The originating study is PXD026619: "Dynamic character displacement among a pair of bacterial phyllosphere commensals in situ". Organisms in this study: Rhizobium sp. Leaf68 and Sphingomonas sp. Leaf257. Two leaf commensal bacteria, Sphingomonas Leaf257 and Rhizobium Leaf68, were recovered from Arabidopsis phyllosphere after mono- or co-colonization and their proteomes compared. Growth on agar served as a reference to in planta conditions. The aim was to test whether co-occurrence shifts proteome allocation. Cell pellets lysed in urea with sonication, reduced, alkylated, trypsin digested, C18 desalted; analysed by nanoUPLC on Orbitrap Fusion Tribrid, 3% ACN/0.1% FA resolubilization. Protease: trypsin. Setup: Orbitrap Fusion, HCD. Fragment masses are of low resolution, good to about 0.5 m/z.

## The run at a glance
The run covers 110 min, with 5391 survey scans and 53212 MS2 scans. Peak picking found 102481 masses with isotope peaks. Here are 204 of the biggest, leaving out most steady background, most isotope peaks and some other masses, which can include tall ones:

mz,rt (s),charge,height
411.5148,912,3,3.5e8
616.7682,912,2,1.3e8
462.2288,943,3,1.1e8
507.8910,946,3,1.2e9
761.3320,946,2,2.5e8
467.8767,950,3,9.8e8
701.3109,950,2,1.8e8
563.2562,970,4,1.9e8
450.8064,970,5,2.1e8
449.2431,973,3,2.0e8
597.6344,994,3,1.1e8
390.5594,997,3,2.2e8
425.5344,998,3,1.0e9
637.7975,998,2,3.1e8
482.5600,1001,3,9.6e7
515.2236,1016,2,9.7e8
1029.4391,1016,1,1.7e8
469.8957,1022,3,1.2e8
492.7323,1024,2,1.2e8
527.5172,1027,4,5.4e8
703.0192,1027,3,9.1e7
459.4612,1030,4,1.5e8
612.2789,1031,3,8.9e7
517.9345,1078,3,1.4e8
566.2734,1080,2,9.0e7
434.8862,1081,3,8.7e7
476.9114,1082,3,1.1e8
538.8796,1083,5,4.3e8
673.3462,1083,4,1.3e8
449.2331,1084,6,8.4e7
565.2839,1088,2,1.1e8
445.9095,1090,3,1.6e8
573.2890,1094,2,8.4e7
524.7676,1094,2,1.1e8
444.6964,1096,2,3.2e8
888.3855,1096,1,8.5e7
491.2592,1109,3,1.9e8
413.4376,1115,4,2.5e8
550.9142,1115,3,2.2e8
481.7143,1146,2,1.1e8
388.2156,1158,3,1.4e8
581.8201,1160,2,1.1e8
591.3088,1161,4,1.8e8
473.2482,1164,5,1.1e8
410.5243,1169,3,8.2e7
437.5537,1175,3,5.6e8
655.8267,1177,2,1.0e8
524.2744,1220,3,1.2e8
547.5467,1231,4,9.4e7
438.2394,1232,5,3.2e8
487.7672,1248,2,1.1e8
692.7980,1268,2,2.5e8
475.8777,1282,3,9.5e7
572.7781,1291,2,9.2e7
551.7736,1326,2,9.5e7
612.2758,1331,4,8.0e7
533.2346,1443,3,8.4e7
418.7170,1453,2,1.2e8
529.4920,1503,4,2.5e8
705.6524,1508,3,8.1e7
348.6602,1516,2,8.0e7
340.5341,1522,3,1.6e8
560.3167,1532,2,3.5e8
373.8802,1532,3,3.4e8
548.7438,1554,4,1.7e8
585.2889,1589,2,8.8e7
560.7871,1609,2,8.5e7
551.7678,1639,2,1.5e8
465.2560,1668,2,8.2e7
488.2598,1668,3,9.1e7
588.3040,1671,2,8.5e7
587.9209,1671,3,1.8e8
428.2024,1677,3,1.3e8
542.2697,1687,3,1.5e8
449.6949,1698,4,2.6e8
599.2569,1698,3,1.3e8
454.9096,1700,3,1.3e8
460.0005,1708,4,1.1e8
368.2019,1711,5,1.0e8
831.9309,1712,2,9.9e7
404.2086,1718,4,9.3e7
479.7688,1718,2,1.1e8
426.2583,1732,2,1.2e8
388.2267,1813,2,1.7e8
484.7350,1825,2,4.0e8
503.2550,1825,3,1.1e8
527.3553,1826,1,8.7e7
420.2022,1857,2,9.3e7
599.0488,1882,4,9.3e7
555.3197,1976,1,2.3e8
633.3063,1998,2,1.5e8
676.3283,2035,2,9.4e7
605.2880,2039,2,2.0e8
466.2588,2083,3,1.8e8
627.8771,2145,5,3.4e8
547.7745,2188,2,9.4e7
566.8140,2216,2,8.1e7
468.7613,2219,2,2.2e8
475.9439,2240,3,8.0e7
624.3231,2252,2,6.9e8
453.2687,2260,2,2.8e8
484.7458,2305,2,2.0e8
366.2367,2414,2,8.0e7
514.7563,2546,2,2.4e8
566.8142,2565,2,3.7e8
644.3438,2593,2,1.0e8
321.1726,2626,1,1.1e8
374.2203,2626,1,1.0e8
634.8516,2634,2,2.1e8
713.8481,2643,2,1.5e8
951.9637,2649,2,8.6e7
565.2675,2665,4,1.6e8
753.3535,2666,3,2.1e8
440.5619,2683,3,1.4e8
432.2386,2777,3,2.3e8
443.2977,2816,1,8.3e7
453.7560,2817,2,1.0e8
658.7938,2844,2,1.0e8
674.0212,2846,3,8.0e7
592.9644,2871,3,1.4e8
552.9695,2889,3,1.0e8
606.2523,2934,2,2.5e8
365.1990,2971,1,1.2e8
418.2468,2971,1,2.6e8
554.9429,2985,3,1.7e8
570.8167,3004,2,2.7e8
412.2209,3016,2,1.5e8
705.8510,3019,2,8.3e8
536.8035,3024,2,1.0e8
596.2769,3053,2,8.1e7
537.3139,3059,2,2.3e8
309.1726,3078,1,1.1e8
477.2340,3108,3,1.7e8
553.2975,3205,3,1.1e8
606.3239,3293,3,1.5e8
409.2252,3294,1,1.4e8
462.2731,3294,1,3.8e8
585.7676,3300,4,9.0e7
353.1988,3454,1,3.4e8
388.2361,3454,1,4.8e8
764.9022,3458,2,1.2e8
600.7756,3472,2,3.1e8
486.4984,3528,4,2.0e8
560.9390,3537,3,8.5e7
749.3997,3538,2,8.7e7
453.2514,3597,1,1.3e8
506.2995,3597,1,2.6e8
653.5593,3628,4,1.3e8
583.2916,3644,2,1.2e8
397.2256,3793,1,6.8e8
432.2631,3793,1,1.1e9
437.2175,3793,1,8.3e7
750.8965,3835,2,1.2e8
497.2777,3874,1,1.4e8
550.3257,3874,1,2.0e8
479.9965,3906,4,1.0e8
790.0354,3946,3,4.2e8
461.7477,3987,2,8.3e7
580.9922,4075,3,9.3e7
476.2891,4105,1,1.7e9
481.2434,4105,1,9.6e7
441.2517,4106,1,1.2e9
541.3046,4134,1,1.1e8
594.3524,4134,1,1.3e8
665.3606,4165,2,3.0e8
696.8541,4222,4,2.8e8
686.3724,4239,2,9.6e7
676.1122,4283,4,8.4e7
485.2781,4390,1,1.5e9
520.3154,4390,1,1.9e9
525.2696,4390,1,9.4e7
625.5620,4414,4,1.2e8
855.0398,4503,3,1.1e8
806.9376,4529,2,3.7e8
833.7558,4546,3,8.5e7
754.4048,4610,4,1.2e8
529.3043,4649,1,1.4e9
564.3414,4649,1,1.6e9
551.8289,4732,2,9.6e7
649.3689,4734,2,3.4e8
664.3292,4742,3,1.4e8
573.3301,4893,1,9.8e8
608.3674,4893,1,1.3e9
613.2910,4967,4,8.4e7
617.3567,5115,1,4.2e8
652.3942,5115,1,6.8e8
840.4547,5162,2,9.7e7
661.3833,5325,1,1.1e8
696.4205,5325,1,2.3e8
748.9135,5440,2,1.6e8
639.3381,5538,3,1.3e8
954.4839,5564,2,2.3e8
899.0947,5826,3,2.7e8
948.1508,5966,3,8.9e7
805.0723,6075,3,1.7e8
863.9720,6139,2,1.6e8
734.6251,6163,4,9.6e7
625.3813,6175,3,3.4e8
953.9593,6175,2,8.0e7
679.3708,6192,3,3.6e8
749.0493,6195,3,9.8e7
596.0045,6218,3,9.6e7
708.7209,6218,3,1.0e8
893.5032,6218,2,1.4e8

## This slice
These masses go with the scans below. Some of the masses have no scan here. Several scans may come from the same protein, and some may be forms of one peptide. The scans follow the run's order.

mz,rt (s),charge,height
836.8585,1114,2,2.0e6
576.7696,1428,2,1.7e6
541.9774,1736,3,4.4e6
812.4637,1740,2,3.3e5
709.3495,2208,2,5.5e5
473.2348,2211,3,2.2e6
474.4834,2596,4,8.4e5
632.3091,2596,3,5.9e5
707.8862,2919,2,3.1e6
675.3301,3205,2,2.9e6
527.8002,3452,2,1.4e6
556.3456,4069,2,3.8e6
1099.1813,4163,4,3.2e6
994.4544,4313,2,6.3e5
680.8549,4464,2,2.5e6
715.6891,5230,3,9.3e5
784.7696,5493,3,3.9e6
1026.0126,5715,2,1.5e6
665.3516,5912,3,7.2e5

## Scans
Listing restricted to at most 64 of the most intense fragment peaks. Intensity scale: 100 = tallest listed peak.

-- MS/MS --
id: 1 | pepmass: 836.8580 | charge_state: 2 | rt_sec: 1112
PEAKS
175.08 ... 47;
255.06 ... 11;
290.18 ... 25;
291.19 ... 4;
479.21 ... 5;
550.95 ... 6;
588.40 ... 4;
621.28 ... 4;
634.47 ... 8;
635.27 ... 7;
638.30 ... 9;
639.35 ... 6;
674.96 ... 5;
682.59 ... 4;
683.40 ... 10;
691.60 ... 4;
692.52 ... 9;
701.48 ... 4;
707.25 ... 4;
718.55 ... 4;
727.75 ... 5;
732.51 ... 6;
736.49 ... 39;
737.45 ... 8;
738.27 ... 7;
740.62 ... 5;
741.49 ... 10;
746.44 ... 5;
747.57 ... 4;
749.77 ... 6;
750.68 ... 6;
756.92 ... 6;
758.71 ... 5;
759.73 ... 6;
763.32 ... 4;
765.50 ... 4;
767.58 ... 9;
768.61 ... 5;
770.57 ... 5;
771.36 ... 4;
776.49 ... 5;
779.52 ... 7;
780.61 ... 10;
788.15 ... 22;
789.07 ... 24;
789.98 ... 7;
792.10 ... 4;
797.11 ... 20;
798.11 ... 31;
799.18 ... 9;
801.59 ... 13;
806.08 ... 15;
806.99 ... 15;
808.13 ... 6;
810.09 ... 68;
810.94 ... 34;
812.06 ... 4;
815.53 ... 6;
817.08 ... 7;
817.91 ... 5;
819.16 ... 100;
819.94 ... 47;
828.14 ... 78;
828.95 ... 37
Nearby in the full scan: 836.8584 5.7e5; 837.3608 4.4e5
What it could be: no peptide assigned

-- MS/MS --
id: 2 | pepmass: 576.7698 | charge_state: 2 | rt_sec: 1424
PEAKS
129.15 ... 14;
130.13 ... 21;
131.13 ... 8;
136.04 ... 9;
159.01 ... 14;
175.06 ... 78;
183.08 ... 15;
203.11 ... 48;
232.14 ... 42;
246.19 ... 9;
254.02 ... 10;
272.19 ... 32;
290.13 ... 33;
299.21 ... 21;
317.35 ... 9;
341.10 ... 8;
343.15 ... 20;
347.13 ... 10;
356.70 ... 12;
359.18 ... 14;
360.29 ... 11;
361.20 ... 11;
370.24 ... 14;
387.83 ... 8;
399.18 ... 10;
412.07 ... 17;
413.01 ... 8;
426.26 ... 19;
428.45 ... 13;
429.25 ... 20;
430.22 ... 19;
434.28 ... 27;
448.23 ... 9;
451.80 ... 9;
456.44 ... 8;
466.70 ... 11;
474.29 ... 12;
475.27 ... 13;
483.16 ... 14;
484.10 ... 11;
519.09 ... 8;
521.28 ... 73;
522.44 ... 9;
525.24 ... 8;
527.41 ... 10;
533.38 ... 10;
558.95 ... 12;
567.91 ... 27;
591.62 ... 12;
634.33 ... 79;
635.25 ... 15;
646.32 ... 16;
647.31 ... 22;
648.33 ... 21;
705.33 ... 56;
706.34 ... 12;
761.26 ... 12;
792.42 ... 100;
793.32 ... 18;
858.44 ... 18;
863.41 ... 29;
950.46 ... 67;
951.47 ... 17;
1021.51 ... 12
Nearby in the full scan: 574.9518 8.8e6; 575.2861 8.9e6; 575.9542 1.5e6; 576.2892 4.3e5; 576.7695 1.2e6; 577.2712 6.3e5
What it could be:
1) MASASALSSDGR [very high, 99%]
Source protein: Copper homeostasis periplasmic binding protein CopC (copC, A0A7Y7QYD7, Sphingomonas sanguinis)
Peaks accounted for:
mz,ion
232.14,y2
347.13,y3
434.28,y4
521.28,y5
634.33,y6
705.33,y7
792.42,y8
863.41,y9
950.46,y10
1021.51,y11
203.11,b2
290.13,b3
361.20,b4
448.23,b5
387.83,y8-H2O++
272.19,b3-H2O
343.15,b4-H2O
175.06,a2 or y1
567.91,precursor-H2O++
522.44,y5 isotope
635.25,y6 isotope
706.34,y7 isotope
793.32,y8 isotope
951.47,y10 isotope

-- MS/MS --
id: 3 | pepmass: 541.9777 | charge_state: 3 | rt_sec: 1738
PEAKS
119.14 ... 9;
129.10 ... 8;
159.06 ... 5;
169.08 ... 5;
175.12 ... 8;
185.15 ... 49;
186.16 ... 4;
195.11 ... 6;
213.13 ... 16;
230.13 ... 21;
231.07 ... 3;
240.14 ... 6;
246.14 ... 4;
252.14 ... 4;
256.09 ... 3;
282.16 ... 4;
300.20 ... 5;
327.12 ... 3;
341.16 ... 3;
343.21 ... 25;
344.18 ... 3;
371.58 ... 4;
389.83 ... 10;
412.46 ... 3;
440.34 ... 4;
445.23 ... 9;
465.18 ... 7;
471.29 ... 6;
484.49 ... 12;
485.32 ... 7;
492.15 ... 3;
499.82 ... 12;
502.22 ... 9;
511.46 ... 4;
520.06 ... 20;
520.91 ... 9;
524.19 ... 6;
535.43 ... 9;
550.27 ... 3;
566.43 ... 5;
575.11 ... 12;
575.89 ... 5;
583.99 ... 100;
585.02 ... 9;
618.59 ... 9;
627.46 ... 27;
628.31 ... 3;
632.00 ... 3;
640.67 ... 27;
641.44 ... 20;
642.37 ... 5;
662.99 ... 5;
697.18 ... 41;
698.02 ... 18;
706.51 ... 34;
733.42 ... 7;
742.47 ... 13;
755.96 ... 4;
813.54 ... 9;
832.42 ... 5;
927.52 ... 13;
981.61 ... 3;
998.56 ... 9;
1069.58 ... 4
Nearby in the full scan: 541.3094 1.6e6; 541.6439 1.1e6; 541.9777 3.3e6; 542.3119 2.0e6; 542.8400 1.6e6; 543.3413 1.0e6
What it could be:
1) LVSASPAANATVAKPAR [very high, 99%]
Source protein: Copper homeostasis periplasmic binding protein CopC (copC, A0A7Y7QYD7, Sphingomonas sanguinis)
Peaks accounted for:
mz,ion
175.12,y1
246.14,y2
343.21,y3
471.29,y4
742.47,y7
813.54,y8
927.52,y9
998.56,y10
499.82,y10++
1069.58,y11
535.43,y11++
583.99,y12++
389.83,y12+++
627.46,y13++
662.99,y14++
706.51,y15++
755.96,y16++
213.13,b2
300.20,b3
618.59,y13-H2O++
195.11,b2-H2O
282.16,b3-H2O
440.34,b5-H2O
185.15,a2

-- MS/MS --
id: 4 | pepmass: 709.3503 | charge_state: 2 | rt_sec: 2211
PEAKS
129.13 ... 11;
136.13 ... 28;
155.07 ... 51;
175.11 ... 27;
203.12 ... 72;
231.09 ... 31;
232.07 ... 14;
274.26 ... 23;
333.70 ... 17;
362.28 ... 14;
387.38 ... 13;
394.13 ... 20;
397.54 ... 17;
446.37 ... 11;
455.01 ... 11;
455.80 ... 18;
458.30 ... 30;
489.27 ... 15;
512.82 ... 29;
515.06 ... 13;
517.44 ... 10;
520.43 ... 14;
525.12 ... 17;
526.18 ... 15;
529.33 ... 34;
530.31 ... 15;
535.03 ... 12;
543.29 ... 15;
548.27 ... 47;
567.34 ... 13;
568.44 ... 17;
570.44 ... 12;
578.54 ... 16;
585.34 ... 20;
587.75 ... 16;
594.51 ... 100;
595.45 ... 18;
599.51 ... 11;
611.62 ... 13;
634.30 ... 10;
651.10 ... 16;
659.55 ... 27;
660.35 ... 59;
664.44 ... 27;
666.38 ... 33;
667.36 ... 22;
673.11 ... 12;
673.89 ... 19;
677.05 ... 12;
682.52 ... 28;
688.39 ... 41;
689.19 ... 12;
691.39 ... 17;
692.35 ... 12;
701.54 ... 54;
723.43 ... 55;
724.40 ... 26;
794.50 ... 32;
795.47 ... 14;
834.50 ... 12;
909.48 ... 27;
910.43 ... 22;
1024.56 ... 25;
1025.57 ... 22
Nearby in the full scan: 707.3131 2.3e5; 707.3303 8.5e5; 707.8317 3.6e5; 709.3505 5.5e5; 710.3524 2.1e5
What it could be:
1) VMYDDAGHAAIVR [very high, 99%]
Source protein: Aminopeptidase (N4G62_06385, A0ABU5LP04, Sphingomonas sanguinis)
Peaks accounted for:
mz,ion
175.11,y1
274.26,y2
387.38,y3
458.30,y4
529.33,y5
666.38,y6
333.70,y6++
723.43,y7
362.28,y7++
794.50,y8
909.48,y9
1024.56,y10
512.82,y10++
594.51,y11++
231.09,b2
394.13,b3
203.12,a2
136.13,imm Y
530.31,y5 isotope
724.40,y7 isotope
795.47,y8 isotope

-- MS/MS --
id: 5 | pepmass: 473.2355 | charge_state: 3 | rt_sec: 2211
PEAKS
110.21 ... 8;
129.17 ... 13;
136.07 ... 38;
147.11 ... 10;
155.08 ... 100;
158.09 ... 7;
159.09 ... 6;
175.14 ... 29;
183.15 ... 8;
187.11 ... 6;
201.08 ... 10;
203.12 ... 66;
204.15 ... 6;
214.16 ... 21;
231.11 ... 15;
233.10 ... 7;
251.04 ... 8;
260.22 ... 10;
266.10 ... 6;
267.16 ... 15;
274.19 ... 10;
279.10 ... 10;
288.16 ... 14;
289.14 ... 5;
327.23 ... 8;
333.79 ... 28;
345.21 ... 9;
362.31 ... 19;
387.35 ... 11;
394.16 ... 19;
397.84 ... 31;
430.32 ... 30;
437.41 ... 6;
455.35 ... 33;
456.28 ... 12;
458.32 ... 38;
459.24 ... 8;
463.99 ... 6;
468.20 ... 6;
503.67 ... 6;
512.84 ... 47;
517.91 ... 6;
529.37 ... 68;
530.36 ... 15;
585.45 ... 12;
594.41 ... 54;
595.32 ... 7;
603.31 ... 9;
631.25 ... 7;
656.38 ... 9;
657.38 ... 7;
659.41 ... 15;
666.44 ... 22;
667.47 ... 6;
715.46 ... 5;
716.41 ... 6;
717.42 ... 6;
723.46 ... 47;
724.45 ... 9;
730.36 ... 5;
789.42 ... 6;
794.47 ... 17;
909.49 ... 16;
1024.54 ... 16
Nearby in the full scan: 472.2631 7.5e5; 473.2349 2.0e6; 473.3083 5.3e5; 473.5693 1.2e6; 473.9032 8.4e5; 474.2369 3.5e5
The same neutral mass as scan 4, at another charge and at about the same time. The peaks in common include scan 4's y6++, y7, y7++, y8, y9, y10, y10++ and y11++.
What it could be:
1) VMYDDAGHAAIVR [very high, 99%]
Source protein: Aminopeptidase (N4G62_06385, A0ABU5LP04, Sphingomonas sanguinis)
Peaks accounted for:
mz,ion
175.14,y1
274.19,y2
387.35,y3
458.32,y4
529.37,y5
666.44,y6
333.79,y6++
723.46,y7
362.31,y7++
794.47,y8
397.84,y8++
909.49,y9
455.35,y9++
1024.54,y10
512.84,y10++
594.41,y11++
231.11,b2
394.16,b3
158.09,y1-NH3
585.45,y11-H2O++
203.12,a2
110.21,imm H
136.07,imm Y
459.24,y4 isotope
530.36,y5 isotope
667.47,y6 isotope
724.45,y7 isotope

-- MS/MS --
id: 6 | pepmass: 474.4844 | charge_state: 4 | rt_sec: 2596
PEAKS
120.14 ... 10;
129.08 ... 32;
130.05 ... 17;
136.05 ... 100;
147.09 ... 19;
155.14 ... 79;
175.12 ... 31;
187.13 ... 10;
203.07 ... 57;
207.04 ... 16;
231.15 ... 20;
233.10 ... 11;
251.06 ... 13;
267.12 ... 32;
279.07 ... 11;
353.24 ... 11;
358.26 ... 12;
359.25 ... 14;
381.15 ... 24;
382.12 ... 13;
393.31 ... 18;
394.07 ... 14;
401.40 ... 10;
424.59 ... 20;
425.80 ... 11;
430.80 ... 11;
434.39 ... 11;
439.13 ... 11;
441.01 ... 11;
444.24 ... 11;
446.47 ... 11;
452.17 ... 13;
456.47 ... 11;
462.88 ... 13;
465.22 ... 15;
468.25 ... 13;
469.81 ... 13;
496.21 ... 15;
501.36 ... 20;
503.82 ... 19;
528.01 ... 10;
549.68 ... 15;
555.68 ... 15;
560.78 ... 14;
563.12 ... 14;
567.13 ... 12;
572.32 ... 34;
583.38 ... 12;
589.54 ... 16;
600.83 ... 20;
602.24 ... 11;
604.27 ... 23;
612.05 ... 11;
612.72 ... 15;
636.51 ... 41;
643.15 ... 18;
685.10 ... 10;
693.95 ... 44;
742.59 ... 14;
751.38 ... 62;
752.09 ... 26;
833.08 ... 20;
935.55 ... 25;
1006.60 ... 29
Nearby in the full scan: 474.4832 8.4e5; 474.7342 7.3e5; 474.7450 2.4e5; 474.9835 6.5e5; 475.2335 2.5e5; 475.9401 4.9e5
Compared with scan 4, this peptide measures about 477.22 Da heavier. The peaks in common include that scan's b2. Moved by the same mass, divided by the ion's charge: scan 4's y2 to 751.38 (y6 here), y4 to 935.55 (y8 here), y5 to 1006.60 (y9 here), y6++ to 572.32 (y10++ here), y7++ to 600.83 (y11++ here).
What it could be:
1) VMYDDAGHAAIVRDYAK [very high, 99%]
Source protein: a variant or close relative of Aminopeptidase (N4G62_06385, A0ABU5LP04, Sphingomonas sanguinis)
Peaks accounted for:
mz,ion
147.09,y1
381.15,y3
496.21,y4
751.38,y6
935.55,y8
468.25,y8++
1006.60,y9
503.82,y9++
572.32,y10++
600.83,y11++
636.51,y12++
693.95,y13++
833.08,y15++
231.15,b2
129.08,y1-H2O
203.07,a2
136.05,imm Y

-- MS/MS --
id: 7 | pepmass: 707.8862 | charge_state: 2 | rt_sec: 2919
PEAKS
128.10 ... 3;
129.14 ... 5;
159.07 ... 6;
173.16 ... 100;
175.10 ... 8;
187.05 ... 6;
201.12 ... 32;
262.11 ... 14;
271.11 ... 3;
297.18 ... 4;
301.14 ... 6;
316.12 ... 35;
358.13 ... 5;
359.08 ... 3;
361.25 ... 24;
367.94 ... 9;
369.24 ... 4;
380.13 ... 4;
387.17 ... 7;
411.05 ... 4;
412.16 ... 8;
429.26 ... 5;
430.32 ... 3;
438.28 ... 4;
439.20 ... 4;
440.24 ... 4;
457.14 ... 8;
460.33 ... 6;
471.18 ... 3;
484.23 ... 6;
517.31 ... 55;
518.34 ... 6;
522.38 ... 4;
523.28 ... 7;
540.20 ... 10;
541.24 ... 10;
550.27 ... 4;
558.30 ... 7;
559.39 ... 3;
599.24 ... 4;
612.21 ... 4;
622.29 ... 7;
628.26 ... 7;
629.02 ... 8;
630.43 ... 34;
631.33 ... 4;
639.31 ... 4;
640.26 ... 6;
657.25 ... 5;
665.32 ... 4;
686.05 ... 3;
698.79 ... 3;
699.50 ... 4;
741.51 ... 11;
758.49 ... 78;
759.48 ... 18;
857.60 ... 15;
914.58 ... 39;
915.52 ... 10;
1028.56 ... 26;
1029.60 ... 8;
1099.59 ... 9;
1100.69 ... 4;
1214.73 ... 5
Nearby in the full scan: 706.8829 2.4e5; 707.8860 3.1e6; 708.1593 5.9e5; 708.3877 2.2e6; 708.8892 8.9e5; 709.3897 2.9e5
What it could be:
1) TVDANGVQIGVVSR [very high, 99%]
Source protein: Aminopeptidase (N4G62_06385, A0ABU5LP04, Sphingomonas sanguinis)
Peaks accounted for:
mz,ion
175.10,y1
262.11,y2
361.25,y3
460.33,y4
517.31,y5
630.43,y6
758.49,y7
857.60,y8
429.26,y8++
914.58,y9
1028.56,y10
1099.59,y11
550.27,y11++
1214.73,y12
201.12,b2
316.12,b3
387.17,b4
558.30,b6
657.25,b7
741.51,y7-NH3
369.24,b4-H2O
484.23,b5-NH3
540.20,b6-H2O
639.31,b7-H2O
640.26,b7-NH3
173.16,a2
518.34,y5 isotope
559.39,b6 isotope
631.33,y6 isotope
759.48,y7 isotope
915.52,y9 isotope
1029.60,y10 isotope
1100.69,y11 isotope

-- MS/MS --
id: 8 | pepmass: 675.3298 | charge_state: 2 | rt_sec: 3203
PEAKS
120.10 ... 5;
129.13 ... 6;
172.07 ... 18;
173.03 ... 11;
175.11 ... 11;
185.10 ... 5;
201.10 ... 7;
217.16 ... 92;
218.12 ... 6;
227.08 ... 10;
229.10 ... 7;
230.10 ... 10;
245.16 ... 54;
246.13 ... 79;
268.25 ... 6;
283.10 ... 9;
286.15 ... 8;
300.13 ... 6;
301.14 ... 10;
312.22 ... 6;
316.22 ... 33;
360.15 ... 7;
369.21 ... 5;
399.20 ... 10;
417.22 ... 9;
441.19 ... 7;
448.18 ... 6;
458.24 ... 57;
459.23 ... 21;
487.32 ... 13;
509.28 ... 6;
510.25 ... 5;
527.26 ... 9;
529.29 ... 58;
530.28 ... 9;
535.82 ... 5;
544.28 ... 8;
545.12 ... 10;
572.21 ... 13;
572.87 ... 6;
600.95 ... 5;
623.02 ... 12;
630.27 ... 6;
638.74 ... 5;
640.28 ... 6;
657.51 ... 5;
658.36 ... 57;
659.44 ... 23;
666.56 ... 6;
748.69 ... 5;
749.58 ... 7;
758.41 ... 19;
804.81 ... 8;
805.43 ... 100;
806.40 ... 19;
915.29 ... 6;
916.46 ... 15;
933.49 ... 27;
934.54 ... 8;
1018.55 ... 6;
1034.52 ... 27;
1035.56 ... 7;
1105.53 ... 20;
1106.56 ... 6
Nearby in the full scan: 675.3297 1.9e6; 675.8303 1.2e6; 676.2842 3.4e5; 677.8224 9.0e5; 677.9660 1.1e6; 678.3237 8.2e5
What it could be:
1) MLATQFEAPDAR [very high, 99%]
Source protein: Aminopeptidase (N4G62_06385, A0ABU5LP04, Sphingomonas sanguinis)
Peaks accounted for:
mz,ion
175.11,y1
246.13,y2
458.24,y4
529.29,y5
658.36,y6
805.43,y7
933.49,y8
1034.52,y9
1105.53,y10
245.16,b2
316.22,b3
417.22,b4
229.10,y2-NH3
441.19,y4-NH3
640.28,y6-H2O
916.46,y8-NH3
544.28,y10-H2O++
227.08,b2-H2O
399.20,b4-H2O
527.26,b5-H2O
217.16,a2
120.10,imm F
459.23,y4 isotope
530.28,y5 isotope
659.44,y6 isotope
806.40,y7 isotope
934.54,y8 isotope
1035.56,y9 isotope
1106.56,y10 isotope

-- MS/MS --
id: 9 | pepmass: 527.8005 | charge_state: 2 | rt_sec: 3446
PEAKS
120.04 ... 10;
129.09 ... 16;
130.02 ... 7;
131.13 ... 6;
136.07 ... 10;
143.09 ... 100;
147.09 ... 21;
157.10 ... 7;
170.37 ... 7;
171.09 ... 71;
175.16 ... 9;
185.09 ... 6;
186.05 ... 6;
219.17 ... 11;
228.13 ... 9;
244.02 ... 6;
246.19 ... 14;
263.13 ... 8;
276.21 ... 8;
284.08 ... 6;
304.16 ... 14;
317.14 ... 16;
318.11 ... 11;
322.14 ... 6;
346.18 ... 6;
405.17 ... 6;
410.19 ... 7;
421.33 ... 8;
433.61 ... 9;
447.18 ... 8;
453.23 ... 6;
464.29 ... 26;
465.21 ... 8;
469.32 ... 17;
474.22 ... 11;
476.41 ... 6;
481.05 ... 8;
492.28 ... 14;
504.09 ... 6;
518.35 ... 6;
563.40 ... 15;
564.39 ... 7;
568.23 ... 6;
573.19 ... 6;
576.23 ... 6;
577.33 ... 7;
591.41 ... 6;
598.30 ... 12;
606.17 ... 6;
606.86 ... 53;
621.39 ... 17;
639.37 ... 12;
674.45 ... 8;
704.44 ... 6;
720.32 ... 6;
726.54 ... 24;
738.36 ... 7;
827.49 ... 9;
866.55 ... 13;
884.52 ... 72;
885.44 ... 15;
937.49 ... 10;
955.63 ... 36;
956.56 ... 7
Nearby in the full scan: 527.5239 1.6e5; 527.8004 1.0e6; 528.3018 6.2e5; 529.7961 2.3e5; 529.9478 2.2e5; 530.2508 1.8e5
What it could be:
1) VAGTYVFAVK [very high, 99%]
Source protein: Copper homeostasis periplasmic binding protein CopC (copC, A0A7Y7QYD7, Sphingomonas sanguinis)
Peaks accounted for:
mz,ion
147.09,y1
246.19,y2
317.14,y3
464.29,y4
563.40,y5
726.54,y6
827.49,y7
884.52,y8
955.63,y9
171.09,b2
228.13,b3
492.28,b5
591.41,b6
738.36,b7
129.09,y1-H2O
447.18,y4-NH3
866.55,y8-H2O
937.49,y9-H2O
469.32,y9-H2O++
474.22,b5-H2O
720.32,b7-H2O
143.09,a2
120.04,imm F
136.07,imm Y
465.21,y4 isotope
564.39,y5 isotope
885.44,y8 isotope
956.56,y9 isotope

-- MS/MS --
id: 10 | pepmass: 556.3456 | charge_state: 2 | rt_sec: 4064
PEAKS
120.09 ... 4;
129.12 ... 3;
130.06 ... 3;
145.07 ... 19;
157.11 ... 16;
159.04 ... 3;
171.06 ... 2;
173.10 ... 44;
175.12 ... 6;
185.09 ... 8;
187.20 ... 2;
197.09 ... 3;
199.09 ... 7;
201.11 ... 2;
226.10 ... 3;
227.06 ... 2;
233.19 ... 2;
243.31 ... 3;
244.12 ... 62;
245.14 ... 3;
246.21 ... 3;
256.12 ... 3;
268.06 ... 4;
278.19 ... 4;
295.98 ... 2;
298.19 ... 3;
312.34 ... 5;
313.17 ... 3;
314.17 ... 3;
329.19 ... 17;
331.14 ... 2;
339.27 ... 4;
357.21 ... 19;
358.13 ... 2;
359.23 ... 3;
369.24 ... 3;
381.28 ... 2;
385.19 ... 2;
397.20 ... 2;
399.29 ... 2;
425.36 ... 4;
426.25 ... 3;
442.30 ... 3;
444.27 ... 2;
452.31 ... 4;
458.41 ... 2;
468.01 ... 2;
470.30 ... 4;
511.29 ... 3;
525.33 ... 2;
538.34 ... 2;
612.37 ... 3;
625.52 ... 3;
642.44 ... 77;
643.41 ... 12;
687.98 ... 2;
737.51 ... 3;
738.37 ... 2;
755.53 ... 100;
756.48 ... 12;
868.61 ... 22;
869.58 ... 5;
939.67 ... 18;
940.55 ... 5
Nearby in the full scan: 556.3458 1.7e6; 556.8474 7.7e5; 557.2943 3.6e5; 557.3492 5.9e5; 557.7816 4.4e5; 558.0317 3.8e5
What it could be:
1) TAAILSPVLAR [very high, 99%]
Source protein: Aminopeptidase (N4G62_06385, A0ABU5LP04, Sphingomonas sanguinis)
Peaks accounted for:
mz,ion
175.12,y1
246.21,y2
359.23,y3
458.41,y4
278.19,y5++
642.44,y6
755.53,y7
868.61,y8
939.67,y9
173.10,b2
244.12,b3
357.21,b4
470.30,b5
157.11,y1-H2O
538.34,y5-NH3
737.51,y7-H2O
226.10,b3-H2O
339.27,b4-H2O
452.31,b5-H2O
145.07,a2
329.19,a4
442.30,a5
358.13,b4 isotope
643.41,y6 isotope
756.48,y7 isotope
869.58,y8 isotope
940.55,y9 isotope

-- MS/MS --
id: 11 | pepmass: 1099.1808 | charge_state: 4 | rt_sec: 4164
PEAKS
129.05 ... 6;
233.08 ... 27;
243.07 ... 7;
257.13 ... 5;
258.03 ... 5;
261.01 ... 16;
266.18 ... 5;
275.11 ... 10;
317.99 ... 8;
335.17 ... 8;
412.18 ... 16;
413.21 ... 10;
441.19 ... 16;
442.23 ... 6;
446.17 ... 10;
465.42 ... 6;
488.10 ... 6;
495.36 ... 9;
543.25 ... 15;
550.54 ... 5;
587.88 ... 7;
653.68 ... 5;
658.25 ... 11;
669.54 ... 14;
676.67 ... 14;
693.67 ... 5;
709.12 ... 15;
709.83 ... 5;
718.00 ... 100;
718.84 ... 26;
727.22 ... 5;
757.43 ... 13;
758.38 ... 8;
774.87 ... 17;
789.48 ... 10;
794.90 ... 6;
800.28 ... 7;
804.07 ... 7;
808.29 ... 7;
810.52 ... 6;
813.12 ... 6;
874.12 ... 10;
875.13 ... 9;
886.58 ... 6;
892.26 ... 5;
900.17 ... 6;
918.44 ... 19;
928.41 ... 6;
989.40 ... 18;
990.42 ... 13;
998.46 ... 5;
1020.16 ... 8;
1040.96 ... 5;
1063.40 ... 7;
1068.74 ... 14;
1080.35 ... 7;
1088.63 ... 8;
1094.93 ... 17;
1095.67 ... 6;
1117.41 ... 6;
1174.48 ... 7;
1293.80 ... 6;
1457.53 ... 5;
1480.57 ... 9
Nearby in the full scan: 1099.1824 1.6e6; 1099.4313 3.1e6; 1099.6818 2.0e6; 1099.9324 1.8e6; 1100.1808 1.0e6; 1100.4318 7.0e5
What it could be: unknown

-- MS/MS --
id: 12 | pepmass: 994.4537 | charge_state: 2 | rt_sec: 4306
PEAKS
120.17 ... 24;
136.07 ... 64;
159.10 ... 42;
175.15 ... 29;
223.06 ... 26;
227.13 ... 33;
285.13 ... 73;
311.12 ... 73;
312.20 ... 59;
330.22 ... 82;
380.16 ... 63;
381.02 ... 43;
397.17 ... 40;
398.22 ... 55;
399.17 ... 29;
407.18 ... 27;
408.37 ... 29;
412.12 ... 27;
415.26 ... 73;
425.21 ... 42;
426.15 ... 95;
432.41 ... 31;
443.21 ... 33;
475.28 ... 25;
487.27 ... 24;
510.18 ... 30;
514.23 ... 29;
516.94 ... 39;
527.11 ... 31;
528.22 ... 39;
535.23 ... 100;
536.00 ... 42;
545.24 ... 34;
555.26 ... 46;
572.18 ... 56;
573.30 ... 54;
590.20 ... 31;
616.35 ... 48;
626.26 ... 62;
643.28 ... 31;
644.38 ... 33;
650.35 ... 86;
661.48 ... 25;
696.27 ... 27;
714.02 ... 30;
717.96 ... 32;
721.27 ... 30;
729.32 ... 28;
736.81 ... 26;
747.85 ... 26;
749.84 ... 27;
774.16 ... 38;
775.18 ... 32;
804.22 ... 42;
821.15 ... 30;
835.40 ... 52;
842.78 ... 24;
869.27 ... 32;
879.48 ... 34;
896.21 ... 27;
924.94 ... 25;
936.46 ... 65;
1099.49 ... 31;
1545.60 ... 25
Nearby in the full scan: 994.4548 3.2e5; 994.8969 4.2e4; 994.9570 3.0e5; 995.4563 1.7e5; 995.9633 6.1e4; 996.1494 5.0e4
What it could be: unassigned

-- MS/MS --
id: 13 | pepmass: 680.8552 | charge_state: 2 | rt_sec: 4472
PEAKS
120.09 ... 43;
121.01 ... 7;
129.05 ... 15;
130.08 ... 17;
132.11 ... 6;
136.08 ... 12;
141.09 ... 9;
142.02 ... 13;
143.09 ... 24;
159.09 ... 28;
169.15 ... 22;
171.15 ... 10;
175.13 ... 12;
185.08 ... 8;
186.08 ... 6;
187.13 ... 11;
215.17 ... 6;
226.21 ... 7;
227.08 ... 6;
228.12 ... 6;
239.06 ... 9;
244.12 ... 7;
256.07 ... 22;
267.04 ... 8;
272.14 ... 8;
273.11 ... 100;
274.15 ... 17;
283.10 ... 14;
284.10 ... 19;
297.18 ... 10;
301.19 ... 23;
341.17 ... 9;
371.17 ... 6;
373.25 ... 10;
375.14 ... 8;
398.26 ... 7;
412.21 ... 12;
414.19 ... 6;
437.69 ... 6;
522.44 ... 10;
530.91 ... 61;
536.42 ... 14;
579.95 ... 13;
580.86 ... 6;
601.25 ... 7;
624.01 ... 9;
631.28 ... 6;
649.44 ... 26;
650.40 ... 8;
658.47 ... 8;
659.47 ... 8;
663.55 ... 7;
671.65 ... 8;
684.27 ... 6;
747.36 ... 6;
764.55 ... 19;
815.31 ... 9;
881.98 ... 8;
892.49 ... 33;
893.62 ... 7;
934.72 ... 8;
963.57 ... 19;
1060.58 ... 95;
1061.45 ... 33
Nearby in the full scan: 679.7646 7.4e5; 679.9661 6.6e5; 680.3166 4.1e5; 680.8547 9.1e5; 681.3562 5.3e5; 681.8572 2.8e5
What it could be: no reliable match

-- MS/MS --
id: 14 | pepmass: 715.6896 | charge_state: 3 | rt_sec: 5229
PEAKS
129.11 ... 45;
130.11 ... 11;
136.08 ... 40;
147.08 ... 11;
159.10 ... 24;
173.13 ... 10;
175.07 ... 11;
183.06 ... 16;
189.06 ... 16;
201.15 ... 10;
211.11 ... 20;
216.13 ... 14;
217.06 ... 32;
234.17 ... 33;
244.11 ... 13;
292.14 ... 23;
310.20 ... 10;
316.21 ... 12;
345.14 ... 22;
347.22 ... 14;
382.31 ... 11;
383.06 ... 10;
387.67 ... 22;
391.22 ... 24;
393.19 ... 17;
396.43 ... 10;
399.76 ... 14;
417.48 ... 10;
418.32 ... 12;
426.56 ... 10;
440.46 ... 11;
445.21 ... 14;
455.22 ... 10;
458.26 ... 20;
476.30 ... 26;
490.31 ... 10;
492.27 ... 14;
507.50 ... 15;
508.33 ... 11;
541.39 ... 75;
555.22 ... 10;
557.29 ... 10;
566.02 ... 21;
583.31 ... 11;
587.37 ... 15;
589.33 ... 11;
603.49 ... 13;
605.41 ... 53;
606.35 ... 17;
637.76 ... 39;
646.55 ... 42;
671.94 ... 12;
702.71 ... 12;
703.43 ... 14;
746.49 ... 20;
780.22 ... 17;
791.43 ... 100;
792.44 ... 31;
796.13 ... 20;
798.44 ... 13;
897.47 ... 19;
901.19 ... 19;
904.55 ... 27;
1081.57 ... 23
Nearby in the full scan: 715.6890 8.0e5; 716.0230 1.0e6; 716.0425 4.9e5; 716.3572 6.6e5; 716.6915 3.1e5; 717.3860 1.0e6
What it could be:
1) YKYQNTVTDQLWEELSK [very high, 99%]
Source protein: Aminopeptidase (N4G62_06385, A0ABU5LP04, Sphingomonas sanguinis)
Peaks accounted for:
mz,ion
147.08,y1
234.17,y2
347.22,y3
476.30,y4
605.41,y5
791.43,y6
396.43,y6++
904.55,y7
292.14,b2
455.22,b3
583.31,b4
798.44,b6
399.76,b6++
897.47,b7
557.29,b9++
129.11,y1-H2O
216.13,y2-H2O
458.26,y4-H2O
587.37,y5-H2O
136.08,imm Y
159.10,imm W
606.35,y5 isotope
792.44,y6 isotope

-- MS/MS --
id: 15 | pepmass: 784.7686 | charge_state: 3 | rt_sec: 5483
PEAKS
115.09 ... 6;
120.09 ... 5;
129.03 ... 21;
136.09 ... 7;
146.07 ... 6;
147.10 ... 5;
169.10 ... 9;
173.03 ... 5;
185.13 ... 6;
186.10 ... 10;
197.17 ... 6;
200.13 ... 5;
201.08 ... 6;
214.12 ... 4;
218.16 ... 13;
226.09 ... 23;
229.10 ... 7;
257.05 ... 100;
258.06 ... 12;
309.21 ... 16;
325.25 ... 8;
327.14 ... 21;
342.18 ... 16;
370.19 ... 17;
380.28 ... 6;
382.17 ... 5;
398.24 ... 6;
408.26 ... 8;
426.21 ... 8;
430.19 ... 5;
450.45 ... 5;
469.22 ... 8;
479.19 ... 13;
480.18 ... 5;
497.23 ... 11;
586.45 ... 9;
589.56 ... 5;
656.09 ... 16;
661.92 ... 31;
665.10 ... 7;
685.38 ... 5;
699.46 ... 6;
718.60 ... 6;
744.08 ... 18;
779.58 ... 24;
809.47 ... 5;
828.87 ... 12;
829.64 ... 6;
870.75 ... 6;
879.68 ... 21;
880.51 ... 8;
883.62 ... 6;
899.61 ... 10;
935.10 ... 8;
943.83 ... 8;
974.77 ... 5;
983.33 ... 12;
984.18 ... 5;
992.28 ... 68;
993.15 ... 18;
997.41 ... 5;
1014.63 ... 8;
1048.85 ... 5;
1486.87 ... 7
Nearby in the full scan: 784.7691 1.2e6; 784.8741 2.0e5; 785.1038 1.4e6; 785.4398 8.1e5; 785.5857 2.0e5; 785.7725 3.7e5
What it could be:
1) AGQLPQTVAPVLYDITVRPDAK [very high, 99%]
Source protein: a variant or close relative of Aminopeptidase (N4G62_06385, A0ABU5LP04, Sphingomonas sanguinis)
Peaks accounted for:
mz,ion
218.16,y2
430.19,y4
586.45,y5
685.38,y6
899.61,y8
1014.63,y9
589.56,y10++
1486.87,y13
744.08,y13++
779.58,y14++
828.87,y15++
879.68,y16++
943.83,y17++
992.28,y18++
661.92,y18+++
1048.85,y19++
129.03,b2
257.05,b3
370.19,b4
200.13,y2-H2O
201.08,y2-NH3
983.33,y18-H2O++
718.60,b14-H2O++
229.10,a3
342.18,a4
656.09,y18-H2O+++ or y18-NH3+++
136.09,imm Y

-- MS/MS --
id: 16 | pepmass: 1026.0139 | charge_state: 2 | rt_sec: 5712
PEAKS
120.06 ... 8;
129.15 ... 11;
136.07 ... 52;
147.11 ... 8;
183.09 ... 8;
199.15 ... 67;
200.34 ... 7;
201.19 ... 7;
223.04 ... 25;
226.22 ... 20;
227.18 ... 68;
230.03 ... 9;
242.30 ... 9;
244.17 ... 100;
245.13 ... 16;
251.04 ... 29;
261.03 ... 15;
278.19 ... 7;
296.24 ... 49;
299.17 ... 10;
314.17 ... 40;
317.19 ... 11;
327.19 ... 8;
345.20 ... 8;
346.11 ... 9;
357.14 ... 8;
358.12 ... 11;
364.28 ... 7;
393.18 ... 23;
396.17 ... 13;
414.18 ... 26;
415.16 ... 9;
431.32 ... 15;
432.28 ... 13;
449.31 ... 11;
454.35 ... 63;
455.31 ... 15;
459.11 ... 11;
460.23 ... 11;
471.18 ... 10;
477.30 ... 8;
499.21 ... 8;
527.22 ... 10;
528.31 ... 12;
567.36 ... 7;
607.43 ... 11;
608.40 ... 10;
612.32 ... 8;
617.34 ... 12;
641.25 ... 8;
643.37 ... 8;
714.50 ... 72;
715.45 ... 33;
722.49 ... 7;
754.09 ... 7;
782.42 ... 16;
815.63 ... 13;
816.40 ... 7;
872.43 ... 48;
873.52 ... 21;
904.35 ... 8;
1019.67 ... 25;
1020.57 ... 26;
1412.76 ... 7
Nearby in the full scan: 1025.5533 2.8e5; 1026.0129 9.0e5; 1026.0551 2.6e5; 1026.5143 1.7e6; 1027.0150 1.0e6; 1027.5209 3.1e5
What it could be:
1) LLSYYNDYFGTPYPLPK [very high, 99%]
Source protein: Aminopeptidase (N4G62_06385, A0ABU5LP04, Sphingomonas sanguinis)
Peaks accounted for:
mz,ion
147.11,y1
244.17,y2
357.14,y3
454.35,y4
617.34,y5
714.50,y6
815.63,y7
872.43,y8
1019.67,y9
227.18,b2
314.17,b3
477.30,b4
129.15,y1-H2O
226.22,y2-H2O
296.24,b3-H2O
459.11,b4-H2O
199.15,a2
449.31,a4
612.32,a5
120.06,imm F
136.07,imm Y
455.31,y4 isotope
715.45,y6 isotope
873.52,y8 isotope

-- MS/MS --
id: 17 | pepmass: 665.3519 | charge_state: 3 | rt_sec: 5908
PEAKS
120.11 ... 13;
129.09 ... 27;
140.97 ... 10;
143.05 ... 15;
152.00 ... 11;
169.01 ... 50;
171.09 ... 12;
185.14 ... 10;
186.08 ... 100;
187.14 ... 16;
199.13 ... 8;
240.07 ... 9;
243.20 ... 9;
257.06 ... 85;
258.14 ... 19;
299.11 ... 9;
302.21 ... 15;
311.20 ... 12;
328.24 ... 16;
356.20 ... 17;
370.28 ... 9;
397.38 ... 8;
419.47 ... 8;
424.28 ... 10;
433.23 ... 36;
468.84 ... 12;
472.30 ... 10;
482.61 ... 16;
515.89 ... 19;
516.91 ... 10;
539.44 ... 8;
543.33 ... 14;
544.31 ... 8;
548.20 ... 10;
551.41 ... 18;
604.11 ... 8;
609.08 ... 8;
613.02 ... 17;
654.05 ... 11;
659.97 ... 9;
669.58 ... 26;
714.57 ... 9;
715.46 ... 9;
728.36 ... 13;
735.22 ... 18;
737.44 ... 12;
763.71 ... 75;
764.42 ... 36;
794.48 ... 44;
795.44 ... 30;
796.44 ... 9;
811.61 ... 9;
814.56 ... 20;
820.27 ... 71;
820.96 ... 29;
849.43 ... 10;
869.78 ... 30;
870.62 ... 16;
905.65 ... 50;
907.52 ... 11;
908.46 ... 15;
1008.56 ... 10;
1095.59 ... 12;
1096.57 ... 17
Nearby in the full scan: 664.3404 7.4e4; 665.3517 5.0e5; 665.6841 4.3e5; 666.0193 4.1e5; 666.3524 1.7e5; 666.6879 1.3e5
What it could be:
1) GQAVIGMLESTLGADTFRK [very high, 99%]
Source protein: Aminopeptidase (N4G62_06385, A0ABU5LP04, Sphingomonas sanguinis)
Peaks accounted for:
mz,ion
551.41,y4
737.44,y6
794.48,y7
907.52,y8
1008.56,y9
1095.59,y10
548.20,y10++
613.02,y11++
669.58,y12++
735.22,y13++
763.71,y14++
820.27,y15++
869.78,y16++
186.08,b2
257.06,b3
356.20,b4
433.23,y3-NH3
169.01,b2-NH3
240.07,b3-NH3
129.09,y1-H2O or b3++
120.11,imm F

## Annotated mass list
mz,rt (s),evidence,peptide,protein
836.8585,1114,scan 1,unlabelled,-
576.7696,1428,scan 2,MASASALSSDGR,copC
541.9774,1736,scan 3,LVSASPAANATVAKPAR,copC
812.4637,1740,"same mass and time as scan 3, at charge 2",LVSASPAANATVAKPAR,copC
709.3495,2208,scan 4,VMYDDAGHAAIVR,Aminopeptidase (A0ABU5LP04)
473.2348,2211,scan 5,VMYDDAGHAAIVR,Aminopeptidase (A0ABU5LP04)
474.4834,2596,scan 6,VMYDDAGHAAIVRDYAK,a variant or close relative of Aminopeptidase (A0ABU5LP04)
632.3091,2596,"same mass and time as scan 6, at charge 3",VMYDDAGHAAIVRDYAK,a variant or close relative of Aminopeptidase (A0ABU5LP04)
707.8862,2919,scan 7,TVDANGVQIGVVSR,Aminopeptidase (A0ABU5LP04)
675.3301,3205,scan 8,MLATQFEAPDAR,Aminopeptidase (A0ABU5LP04)
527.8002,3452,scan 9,VAGTYVFAVK,copC
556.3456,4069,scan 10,TAAILSPVLAR,Aminopeptidase (A0ABU5LP04)
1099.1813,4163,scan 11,unlabelled,-
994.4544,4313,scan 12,unlabelled,-
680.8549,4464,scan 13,unlabelled,-
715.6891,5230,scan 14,YKYQNTVTDQLWEELSK,Aminopeptidase (A0ABU5LP04)
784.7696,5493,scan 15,AGQLPQTVAPVLYDITVRPDAK,a variant or close relative of Aminopeptidase (A0ABU5LP04)
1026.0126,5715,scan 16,LLSYYNDYFGTPYPLPK,Aminopeptidase (A0ABU5LP04)
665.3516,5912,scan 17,GQAVIGMLESTLGADTFRK,Aminopeptidase (A0ABU5LP04)

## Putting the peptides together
- Scans 2, 3 and 9: 3 peptides of Copper homeostasis periplasmic binding protein CopC (copC, A0A7Y7QYD7, Sphingomonas sanguinis). These scans cover residues 26-42, 73-84 and 113-122 of its 122 residues.
- Scans 4, 5, 6, 7, 8, 10, 14, 15, 16 and 17: 9 peptides of Aminopeptidase (N4G62_06385, A0ABU5LP04, Sphingomonas sanguinis) or of its close relatives.